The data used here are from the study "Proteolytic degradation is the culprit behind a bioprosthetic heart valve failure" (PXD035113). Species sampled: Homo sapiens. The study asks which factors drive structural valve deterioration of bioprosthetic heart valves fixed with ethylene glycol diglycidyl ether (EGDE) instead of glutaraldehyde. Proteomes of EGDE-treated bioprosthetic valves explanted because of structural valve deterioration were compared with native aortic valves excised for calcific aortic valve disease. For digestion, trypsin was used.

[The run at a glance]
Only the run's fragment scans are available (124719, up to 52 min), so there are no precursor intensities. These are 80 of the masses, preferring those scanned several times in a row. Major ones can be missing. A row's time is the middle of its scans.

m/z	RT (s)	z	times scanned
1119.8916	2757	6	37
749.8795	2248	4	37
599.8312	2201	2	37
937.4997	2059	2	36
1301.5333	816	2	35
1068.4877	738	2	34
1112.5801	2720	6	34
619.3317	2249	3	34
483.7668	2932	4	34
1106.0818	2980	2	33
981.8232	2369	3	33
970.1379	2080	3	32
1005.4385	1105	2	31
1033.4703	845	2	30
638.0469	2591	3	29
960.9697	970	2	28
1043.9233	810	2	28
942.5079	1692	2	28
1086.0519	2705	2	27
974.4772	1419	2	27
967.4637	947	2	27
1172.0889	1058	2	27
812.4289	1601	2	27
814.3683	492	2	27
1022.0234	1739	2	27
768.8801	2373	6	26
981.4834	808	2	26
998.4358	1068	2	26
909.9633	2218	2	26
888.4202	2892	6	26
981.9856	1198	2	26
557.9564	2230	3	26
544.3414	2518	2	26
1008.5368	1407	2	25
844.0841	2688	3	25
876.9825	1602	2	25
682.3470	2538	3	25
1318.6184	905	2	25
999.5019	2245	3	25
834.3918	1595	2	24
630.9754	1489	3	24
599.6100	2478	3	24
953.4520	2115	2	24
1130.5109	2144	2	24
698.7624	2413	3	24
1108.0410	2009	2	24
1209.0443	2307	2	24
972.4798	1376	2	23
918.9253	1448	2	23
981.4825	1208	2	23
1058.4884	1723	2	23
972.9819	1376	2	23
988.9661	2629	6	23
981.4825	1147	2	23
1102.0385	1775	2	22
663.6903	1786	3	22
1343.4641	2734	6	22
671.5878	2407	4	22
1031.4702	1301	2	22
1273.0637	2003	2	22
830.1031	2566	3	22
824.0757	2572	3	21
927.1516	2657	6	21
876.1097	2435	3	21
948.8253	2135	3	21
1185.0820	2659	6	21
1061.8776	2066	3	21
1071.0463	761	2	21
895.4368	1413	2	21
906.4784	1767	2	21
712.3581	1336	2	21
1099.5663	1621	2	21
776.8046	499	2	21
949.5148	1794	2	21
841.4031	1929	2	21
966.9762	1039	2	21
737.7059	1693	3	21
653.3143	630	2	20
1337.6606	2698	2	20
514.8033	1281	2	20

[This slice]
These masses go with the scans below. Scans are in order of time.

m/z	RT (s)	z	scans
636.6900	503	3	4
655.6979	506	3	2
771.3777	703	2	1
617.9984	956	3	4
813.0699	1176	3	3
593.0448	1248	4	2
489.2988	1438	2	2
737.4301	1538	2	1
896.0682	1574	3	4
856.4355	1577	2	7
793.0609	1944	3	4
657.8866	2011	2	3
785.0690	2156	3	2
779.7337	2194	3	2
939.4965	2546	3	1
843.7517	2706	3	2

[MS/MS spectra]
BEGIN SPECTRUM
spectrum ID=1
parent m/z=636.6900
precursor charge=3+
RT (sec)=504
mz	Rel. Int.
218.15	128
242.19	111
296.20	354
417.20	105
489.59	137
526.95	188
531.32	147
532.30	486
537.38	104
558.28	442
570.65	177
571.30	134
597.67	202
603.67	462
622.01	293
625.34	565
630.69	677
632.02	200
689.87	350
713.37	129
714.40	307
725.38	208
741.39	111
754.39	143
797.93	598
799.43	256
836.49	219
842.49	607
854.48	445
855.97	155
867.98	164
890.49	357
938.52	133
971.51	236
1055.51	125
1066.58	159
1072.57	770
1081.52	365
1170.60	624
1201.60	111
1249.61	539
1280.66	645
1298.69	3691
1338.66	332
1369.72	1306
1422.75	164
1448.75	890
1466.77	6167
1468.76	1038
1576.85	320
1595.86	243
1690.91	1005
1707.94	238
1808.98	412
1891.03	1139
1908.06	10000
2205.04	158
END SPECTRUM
Ions assigned: 218.15 (y2), 558.28 (y5), 714.40 (y6), 842.49 (y7), 1072.57 (y9), 1201.60 (y10), 1298.69 (y11), 1369.72 (y12), 1466.77 (y13), 797.93 (y14^2), 1707.94 (y15), 854.48 (y15^2), 1808.98 (y16), 603.67 (y16^3), 836.49 (b8), 1066.58 (b10), 1690.91 (b15), 1280.66 (y11-H2O), 1448.75 (y13-H2O), 725.38 (y13-NH3^2), 1576.85 (y14-H2O), 296.20 (b3-H2O), 630.69 (p-H2O^3), 1908.06 (p), 242.19 (int. IK), 741.39 (int. PETEKR)
Candidate: VTIKPAPETEKRPQDAK, very strong

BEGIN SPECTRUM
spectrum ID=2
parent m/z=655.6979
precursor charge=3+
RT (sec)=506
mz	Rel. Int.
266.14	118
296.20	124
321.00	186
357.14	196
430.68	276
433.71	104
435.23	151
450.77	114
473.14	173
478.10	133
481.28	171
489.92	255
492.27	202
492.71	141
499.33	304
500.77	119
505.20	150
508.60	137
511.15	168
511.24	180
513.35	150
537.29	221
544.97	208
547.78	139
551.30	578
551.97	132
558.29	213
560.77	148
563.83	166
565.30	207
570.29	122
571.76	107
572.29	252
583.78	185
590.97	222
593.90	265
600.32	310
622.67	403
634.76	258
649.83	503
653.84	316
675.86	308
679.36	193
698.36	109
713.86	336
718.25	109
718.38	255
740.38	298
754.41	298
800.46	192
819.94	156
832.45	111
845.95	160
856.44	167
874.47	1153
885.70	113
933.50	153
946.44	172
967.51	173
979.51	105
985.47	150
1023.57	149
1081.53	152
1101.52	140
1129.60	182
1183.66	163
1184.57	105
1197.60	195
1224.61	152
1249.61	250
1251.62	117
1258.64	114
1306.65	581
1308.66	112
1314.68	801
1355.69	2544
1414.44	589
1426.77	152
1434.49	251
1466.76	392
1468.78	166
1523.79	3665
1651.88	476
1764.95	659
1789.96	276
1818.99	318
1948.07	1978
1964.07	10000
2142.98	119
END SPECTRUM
Ions assigned: 558.29 (y5), 1129.60 (y9), 565.30 (y9^2), 1258.64 (y10), 1355.69 (y11), 713.86 (y12^2), 1523.79 (y13), 1651.88 (y14), 1764.95 (y15), 933.50 (y16^2), 622.67 (y16^3), 874.47 (b15^2), 1818.99 (b16), 296.20 (b3-H2O)
Candidate: VTIKPAPETEK[+57.0215]RPQDAK, weak / VTIKPAPETE[+57.0215]KRPQDAK, very weak
These differ only in where the modification sits.

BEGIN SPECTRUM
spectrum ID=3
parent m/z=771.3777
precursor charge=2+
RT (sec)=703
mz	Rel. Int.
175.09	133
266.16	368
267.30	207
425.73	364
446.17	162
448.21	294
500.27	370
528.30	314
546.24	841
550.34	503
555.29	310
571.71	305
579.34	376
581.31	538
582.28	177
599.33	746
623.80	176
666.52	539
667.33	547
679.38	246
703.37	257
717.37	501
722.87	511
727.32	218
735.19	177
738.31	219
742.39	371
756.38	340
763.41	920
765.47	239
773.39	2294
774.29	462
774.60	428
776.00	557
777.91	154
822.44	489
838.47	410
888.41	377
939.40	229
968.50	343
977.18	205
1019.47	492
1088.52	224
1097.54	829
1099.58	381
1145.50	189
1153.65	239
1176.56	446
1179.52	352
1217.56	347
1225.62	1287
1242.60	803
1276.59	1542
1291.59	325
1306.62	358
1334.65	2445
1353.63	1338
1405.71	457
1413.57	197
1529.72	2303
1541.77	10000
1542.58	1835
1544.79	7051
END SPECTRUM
Ions assigned: 555.29 (y5), 1276.59 (y11), 266.16 (b2), 528.30 (b4), 599.33 (b5), 888.41 (b7), 1088.52 (b9), 1353.63 (b11), 581.31 (b5-H2O)
Candidate: HKVYAC[+57.0215]EVTHQGL, moderate

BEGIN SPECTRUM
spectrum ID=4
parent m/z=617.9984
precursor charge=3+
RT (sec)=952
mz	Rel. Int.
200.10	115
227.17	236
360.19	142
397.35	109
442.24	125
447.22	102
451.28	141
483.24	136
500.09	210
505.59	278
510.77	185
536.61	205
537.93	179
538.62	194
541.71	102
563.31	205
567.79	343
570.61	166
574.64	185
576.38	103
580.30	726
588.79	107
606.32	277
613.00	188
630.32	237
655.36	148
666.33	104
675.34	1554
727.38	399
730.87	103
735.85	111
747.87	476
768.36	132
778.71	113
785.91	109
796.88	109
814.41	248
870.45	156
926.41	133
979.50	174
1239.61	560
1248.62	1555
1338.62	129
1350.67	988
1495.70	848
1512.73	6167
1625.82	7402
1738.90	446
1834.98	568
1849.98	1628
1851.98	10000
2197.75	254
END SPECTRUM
Ions assigned: 510.77 (y8^2), 567.79 (y9^2), 675.34 (y12^2), 1512.73 (y13), 1625.82 (y14), 1738.90 (y15), 580.30 (y15^3), 227.17 (b2), 655.36 (b12^2), 666.33 (y12-H2O^2), 1495.70 (y13-NH3), 747.87 (y13-H2O^2), 1851.98 (p)
Candidate: LLIYGASNRYTGVPD[+57.0215]R, very weak

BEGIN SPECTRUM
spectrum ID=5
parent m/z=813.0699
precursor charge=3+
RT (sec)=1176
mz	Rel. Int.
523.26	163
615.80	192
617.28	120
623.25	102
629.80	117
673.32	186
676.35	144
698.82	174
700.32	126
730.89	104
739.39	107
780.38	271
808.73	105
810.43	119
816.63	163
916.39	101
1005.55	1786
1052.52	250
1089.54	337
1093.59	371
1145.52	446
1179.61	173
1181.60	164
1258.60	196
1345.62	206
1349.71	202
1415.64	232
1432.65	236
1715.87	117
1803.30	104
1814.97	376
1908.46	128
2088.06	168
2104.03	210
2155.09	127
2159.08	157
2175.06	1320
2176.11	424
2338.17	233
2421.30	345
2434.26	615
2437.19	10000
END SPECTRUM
Ions assigned: 523.26 (y4), 1005.55 (y8), 1179.61 (y10), 1349.71 (y12), 739.39 (y13^2), 1715.87 (y15), 1814.97 (y16), 2104.03 (y18), 1052.52 (y18^2), 2175.06 (y19), 2338.17 (y20), 623.25 (b5), 1145.52 (b10), 1258.60 (b11), 629.80 (b11^2), 1345.62 (b12), 673.32 (b12^2), 1432.65 (b13), 730.89 (y13-NH3^2), 1415.64 (b13-NH3), 2437.19 (p)
Candidate: VYAC[+57.0215]EVTHQGLSSPVTK[+57.0215]SFNR, moderate

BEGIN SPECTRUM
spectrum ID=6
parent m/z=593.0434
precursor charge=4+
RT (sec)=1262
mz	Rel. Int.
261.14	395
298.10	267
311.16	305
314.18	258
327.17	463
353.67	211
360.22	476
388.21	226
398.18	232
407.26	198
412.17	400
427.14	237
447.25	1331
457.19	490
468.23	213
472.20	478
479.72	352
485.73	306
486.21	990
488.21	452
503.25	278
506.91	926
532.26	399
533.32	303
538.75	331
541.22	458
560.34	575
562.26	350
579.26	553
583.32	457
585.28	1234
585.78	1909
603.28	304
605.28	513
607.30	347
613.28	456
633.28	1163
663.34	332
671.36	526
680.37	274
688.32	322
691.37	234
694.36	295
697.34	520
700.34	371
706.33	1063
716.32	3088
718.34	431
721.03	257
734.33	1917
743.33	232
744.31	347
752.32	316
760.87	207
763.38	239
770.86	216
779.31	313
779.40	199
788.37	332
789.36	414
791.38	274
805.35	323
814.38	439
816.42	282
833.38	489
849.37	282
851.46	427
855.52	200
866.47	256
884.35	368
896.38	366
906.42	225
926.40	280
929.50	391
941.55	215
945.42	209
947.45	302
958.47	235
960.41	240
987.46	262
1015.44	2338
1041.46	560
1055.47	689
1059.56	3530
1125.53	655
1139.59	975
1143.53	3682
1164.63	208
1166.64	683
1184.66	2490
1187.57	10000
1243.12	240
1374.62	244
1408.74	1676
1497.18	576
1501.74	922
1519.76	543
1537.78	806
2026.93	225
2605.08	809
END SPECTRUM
Ions assigned: 360.22 (y3), 447.25 (y4), 560.34 (y5), 851.46 (y7), 1164.63 (y10), 721.03 (y19^3), 486.21 (b5), 633.28 (b6), 734.33 (b7), 833.38 (b8), 538.75 (b10^2), 603.28 (b11^2), 506.91 (b14^3), 671.36 (y6-NH3), 1519.76 (y13-NH3), 716.32 (b7-H2O), 605.28 (a6), 706.33 (a7)
Candidate: AHYGGFTVQN[+0.9840]EANKYQISVNK, moderate / AHYGGFTVQNEAN[+0.9840]KYQISVNK, very weak / AHYGGFTVQ[+0.9840]NEANKYQISVNK, very weak
These differ only in where the modification sits.

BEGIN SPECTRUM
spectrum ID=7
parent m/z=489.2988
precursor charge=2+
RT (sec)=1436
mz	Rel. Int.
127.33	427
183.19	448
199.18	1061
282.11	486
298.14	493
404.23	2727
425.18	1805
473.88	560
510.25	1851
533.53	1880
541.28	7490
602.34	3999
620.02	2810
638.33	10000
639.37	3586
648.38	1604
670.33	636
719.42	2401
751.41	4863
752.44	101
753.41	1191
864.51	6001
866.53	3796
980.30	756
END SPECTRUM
Ions assigned: 404.23 (y3), 541.28 (y4), 638.33 (y5), 751.41 (y6), 864.51 (y7), 199.18 (a2)
Candidate: LLLPHWAK, very strong

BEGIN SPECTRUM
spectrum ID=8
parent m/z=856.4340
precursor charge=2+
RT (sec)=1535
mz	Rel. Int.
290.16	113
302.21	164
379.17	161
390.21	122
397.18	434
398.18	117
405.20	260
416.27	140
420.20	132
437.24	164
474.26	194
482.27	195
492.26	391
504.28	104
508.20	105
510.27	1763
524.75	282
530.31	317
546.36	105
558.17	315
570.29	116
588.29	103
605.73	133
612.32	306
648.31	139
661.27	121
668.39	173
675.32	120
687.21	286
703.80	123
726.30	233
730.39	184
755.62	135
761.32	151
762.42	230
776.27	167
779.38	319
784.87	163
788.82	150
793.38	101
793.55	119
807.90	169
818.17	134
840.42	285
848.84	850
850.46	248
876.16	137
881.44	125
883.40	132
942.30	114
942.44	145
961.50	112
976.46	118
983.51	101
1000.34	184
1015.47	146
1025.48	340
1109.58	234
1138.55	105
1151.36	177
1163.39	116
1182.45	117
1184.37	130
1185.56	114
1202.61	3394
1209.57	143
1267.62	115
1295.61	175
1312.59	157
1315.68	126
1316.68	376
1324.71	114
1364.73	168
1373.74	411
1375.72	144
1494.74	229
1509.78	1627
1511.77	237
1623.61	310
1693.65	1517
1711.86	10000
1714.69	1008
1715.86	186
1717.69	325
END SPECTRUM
Ions assigned: 504.28 (y5), 1202.61 (y11), 1315.68 (y12), 1509.78 (y14), 397.18 (b4), 510.27 (b5), 1295.61 (b12), 648.31 (b12^2), 1494.74 (b14), 1185.56 (y11-NH3), 379.17 (b4-H2O), 492.26 (b5-H2O), 482.27 (a5), 1267.62 (a12), 1711.86 (p)
Candidate: TTHGLPC[+57.0215]LAWASAQAK, weak

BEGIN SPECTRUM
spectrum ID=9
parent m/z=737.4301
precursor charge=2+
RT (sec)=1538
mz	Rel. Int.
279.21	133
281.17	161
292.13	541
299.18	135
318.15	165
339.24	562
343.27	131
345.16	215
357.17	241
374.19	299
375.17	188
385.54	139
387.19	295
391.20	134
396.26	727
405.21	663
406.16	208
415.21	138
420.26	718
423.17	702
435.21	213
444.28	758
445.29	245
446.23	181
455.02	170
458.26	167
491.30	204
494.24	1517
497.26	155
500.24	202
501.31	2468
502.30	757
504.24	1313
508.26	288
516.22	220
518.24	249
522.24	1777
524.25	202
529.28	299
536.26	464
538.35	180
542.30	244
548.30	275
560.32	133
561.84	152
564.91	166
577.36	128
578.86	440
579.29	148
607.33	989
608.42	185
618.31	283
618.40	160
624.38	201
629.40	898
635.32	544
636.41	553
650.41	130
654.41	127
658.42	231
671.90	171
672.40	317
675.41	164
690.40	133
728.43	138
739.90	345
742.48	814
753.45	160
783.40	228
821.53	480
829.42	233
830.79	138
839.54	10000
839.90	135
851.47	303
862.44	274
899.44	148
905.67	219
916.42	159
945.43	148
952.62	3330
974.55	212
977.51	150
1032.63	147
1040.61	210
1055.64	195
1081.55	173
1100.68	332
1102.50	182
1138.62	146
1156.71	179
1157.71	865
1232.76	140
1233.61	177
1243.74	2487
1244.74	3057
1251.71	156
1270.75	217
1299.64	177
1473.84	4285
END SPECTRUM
Ions assigned: 444.28 (y4), 629.40 (y5), 742.48 (y6), 839.54 (y7), 952.62 (y8), 1156.71 (y10), 578.86 (y10^2), 1243.74 (y11), 671.90 (y12^2), 318.15 (b3), 375.17 (b4), 522.24 (b5), 635.32 (b6), 821.53 (y7-H2O), 357.17 (b4-H2O), 494.24 (a5), 607.33 (a6), 728.43 (p-H2O^2), 1473.84 (p), 292.13 (int. SGF), 396.26 (int. PLK[+57.0215]), 405.21 (int. SGFI), 1244.74 (y11+i)
Candidate: MVSGFIPLK[+57.0215]PTVK, moderate

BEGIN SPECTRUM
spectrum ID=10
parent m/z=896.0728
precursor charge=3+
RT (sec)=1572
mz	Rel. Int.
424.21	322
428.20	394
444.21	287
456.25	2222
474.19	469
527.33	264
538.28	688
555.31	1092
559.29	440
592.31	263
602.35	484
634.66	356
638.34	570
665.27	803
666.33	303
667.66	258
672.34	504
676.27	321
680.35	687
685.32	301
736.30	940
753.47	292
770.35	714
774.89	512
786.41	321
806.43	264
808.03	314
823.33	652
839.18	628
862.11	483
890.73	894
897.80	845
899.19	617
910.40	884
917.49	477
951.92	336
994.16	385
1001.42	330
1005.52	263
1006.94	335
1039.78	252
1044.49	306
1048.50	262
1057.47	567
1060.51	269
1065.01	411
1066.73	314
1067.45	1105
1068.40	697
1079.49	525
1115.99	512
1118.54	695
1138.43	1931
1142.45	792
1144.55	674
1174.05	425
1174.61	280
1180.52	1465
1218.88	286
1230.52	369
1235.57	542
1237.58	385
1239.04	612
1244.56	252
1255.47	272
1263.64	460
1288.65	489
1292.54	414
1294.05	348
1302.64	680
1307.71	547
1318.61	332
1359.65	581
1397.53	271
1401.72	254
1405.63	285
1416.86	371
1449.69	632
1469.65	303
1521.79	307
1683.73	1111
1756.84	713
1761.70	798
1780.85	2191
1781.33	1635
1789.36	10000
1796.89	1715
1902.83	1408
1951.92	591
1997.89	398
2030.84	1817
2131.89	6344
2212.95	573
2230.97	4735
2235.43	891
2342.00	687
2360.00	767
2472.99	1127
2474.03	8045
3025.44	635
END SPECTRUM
Ions assigned: 665.27 (y5), 736.30 (y6), 823.33 (y7), 1138.43 (y10), 1397.53 (y12), 2030.84 (y17), 2131.89 (y18), 2230.97 (y19), 1115.99 (y19^2), 2360.00 (y20), 1180.52 (y20^2), 2474.03 (y21), 456.25 (b4), 555.31 (b5), 1449.69 (b12), 774.89 (b13^2), 1006.94 (y17-H2O^2), 2212.95 (y19-H2O), 2342.00 (y20-H2O), 538.28 (b5-NH3), 638.34 (b6-H2O), 444.21 (int. NEVT)
Candidate: LVNEVTEFAK[+57.0215]TC[+57.0215]VADESAENC[+57.0215]DK, weak / LVNEVTE[+57.0215]FAKTC[+57.0215]VADESAENC[+57.0215]DK, very weak
These differ only in where the modification sits.

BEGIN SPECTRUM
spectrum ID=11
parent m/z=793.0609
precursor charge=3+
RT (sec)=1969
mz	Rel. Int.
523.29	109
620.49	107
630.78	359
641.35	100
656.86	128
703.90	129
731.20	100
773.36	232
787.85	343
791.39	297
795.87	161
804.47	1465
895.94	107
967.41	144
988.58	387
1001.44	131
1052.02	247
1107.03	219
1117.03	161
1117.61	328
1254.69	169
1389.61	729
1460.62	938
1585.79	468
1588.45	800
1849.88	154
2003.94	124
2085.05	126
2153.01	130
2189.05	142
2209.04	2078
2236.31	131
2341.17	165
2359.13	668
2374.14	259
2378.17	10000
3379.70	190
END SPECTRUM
Ions assigned: 523.29 (y4), 804.47 (y7), 988.58 (y9), 1117.61 (y10), 1254.69 (y11), 967.41 (b8), 630.78 (b11^2), 1389.61 (b12), 1460.62 (b13), 1052.02 (b19^2), 1107.03 (b20-H2O^2)
Candidate: [+26.0157]-KGETFSC[+57.0215]MVGHEALPLAFTQK, very weak

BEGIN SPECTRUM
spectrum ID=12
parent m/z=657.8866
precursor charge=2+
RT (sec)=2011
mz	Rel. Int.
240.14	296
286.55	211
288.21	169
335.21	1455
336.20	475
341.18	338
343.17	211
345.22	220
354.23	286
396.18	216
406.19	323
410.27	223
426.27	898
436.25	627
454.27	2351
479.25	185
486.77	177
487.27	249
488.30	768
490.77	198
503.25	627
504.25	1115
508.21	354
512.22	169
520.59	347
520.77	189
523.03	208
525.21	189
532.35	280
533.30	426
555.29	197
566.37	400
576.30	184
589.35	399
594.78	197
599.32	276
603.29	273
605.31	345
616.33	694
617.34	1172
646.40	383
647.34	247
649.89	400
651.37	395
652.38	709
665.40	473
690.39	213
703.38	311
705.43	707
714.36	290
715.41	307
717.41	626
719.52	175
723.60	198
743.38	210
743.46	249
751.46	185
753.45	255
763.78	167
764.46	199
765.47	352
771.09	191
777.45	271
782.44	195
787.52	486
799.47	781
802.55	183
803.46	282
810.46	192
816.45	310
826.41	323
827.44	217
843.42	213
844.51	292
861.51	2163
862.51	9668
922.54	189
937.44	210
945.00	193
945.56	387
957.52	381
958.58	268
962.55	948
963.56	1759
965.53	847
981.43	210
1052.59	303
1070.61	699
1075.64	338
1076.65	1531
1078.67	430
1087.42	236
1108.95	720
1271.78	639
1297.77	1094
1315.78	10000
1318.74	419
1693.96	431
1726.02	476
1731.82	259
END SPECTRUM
Ions assigned: 488.30 (y4), 651.37 (y5), 764.46 (y6), 861.51 (y7), 962.55 (y8), 1075.64 (y9), 240.14 (b2), 454.27 (b4), 335.21 (b3-H2O), 436.25 (b4-H2O), 533.30 (b5-H2O), 646.40 (b6-H2O), 1052.59 (b9-NH3)
Candidate: [-17.0265]-QKLTPLYELVK, very strong

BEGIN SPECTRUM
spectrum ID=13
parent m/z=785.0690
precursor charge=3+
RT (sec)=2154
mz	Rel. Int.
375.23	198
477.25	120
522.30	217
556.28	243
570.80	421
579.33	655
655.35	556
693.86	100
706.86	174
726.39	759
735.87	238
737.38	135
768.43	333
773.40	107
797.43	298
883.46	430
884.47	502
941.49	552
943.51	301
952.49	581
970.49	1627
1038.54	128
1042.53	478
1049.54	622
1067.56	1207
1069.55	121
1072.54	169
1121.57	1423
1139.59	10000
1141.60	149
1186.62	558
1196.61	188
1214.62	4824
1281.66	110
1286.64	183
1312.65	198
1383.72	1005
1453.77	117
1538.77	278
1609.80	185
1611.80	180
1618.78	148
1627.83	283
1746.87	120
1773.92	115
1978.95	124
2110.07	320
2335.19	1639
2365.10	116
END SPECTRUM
Ions assigned: 375.23 (y3), 522.30 (y4), 579.33 (y5), 726.39 (y6), 797.43 (y7), 884.47 (y8), 941.49 (y9), 1042.53 (y10), 1139.59 (y11), 1286.64 (y12), 1383.72 (y13), 735.87 (y14^2), 2110.07 (y20), 556.28 (b5), 655.35 (b6), 768.43 (b7), 883.46 (b8), 970.49 (b9), 1067.56 (b10), 1214.62 (b11), 706.86 (b13^2), 1627.83 (b16), 1978.95 (b19), 1121.57 (y11-H2O), 952.49 (b9-H2O), 1049.54 (b10-H2O), 1196.61 (b11-H2O), 1538.77 (b15-H2O), 1609.80 (b16-H2O), 1186.62 (a11)
Candidate: SRPSQVLDSPFPTGSAFGFSLR, very strong

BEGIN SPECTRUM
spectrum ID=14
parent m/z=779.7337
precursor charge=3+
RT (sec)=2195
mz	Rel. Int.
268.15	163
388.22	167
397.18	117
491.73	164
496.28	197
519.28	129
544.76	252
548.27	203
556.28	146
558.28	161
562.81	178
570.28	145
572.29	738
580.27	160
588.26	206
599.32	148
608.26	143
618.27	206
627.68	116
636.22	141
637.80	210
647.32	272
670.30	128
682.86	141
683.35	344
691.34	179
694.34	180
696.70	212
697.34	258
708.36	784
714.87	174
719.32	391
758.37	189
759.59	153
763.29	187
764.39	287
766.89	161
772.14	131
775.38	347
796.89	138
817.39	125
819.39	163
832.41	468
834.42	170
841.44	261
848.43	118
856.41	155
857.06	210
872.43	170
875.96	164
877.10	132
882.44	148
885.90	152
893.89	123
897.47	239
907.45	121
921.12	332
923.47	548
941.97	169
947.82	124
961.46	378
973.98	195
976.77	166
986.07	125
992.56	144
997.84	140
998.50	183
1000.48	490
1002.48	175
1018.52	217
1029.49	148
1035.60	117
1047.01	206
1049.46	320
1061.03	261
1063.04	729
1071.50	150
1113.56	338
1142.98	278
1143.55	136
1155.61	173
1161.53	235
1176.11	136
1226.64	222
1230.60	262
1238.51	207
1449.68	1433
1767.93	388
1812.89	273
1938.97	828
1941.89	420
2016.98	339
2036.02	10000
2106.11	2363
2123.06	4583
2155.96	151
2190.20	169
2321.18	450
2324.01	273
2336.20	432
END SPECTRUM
Ions assigned: 572.29 (y4), 758.37 (y5), 1000.48 (y7), 1113.56 (y8), 1226.64 (y9), 1767.93 (y13), 1938.97 (y15), 2036.02 (y16), 1018.52 (y16^2), 2123.06 (y17), 708.36 (y17^3), 570.28 (b6), 556.28 (b10^2), 875.96 (y13-NH3^2), 923.47 (b16-NH3^2)
Candidate: TLSPGNQLYHLIQNWPHYR, very strong

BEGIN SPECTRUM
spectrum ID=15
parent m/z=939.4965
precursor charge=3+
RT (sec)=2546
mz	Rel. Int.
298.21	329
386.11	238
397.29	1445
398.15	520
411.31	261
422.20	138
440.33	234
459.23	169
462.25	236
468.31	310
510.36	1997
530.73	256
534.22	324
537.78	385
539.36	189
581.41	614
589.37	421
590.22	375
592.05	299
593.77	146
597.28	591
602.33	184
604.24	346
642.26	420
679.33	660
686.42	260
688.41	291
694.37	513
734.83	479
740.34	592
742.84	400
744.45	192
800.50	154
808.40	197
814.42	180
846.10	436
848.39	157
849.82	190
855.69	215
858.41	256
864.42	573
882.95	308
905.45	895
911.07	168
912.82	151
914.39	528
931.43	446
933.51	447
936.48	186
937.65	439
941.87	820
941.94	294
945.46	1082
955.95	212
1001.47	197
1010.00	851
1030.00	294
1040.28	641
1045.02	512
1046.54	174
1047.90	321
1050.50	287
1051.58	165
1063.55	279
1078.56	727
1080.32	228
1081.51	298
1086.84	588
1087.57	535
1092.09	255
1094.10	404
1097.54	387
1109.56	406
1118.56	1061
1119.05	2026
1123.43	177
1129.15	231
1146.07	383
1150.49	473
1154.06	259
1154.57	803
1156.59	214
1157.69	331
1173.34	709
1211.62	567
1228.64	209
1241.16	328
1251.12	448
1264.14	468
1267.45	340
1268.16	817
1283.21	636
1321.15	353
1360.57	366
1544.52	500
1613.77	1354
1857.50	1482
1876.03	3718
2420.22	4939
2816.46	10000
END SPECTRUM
Ions assigned: 679.33 (y11^2), 1613.77 (y13), 945.46 (y15^2), 1045.02 (y17^2), 1118.56 (y18^2), 1154.06 (y19^2), 2420.22 (y20), 510.36 (b5), 581.41 (b6), 936.48 (y8-NH3), 1109.56 (y18-H2O^2), 933.51 (p-H2O^3), 298.21 (int. LIA)
Candidate: ALVLIAFAQYLQQC[+57.0215]PFEDHVKLVN, moderate

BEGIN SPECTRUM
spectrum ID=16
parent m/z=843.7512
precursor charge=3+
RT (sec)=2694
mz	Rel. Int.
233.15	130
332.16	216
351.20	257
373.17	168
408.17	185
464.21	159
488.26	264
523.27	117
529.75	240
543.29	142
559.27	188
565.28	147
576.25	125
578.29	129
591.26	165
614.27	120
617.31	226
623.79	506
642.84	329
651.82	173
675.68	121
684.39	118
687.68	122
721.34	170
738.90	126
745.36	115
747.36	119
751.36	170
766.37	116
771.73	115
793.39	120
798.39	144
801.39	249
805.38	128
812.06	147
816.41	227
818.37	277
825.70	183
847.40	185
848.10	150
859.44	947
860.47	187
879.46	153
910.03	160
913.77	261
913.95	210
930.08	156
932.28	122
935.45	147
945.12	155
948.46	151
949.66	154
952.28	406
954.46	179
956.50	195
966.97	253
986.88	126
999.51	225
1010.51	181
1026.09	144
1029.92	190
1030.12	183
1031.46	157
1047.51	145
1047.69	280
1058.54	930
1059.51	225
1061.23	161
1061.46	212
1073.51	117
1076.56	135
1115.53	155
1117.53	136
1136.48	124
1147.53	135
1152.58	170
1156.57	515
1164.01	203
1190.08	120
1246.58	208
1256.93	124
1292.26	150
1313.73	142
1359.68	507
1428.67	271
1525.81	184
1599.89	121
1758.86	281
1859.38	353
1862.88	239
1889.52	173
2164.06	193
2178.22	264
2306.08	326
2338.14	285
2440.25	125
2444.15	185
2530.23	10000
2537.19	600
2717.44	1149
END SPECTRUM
Ions assigned: none made
Candidate: none found
Part of the spectrum fits: SMGGKEDLIWELLNQAQEHFGK/3 at m/z 844.08, with 351.20 (y3), 488.26 (y4), 745.36 (y6), 818.37 (b8), 1117.53 (b10), 1246.58 (b11)

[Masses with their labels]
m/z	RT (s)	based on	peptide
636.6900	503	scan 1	VTIKPAPETEKRPQDAK
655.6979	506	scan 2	VTIKPAPETEK[+57.0215]RPQDAK (only a guess)
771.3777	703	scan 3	HKVYAC[+57.0215]EVTHQGL (uncertain)
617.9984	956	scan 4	LLIYGASNRYTGVPD[+57.0215]R (only a guess)
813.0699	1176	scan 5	VYAC[+57.0215]EVTHQGLSSPVTK[+57.0215]SFNR (uncertain)
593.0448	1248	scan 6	AHYGGFTVQN[+0.9840]EANKYQISVNK (site uncertain)
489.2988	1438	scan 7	LLLPHWAK
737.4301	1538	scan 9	MVSGFIPLK[+57.0215]PTVK (uncertain)
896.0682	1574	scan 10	LVNEVTEFAK[+57.0215]TC[+57.0215]VADESAENC[+57.0215]DK (only a guess)
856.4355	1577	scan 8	TTHGLPC[+57.0215]LAWASAQAK (uncertain)
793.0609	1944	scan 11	[+26.0157]-KGETFSC[+57.0215]MVGHEALPLAFTQK (only a guess)
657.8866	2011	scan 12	[-17.0265]-QKLTPLYELVK
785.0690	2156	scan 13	SRPSQVLDSPFPTGSAFGFSLR
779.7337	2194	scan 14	TLSPGNQLYHLIQNWPHYR
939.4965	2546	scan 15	ALVLIAFAQYLQQC[+57.0215]PFEDHVKLVN (uncertain)
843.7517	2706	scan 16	not assigned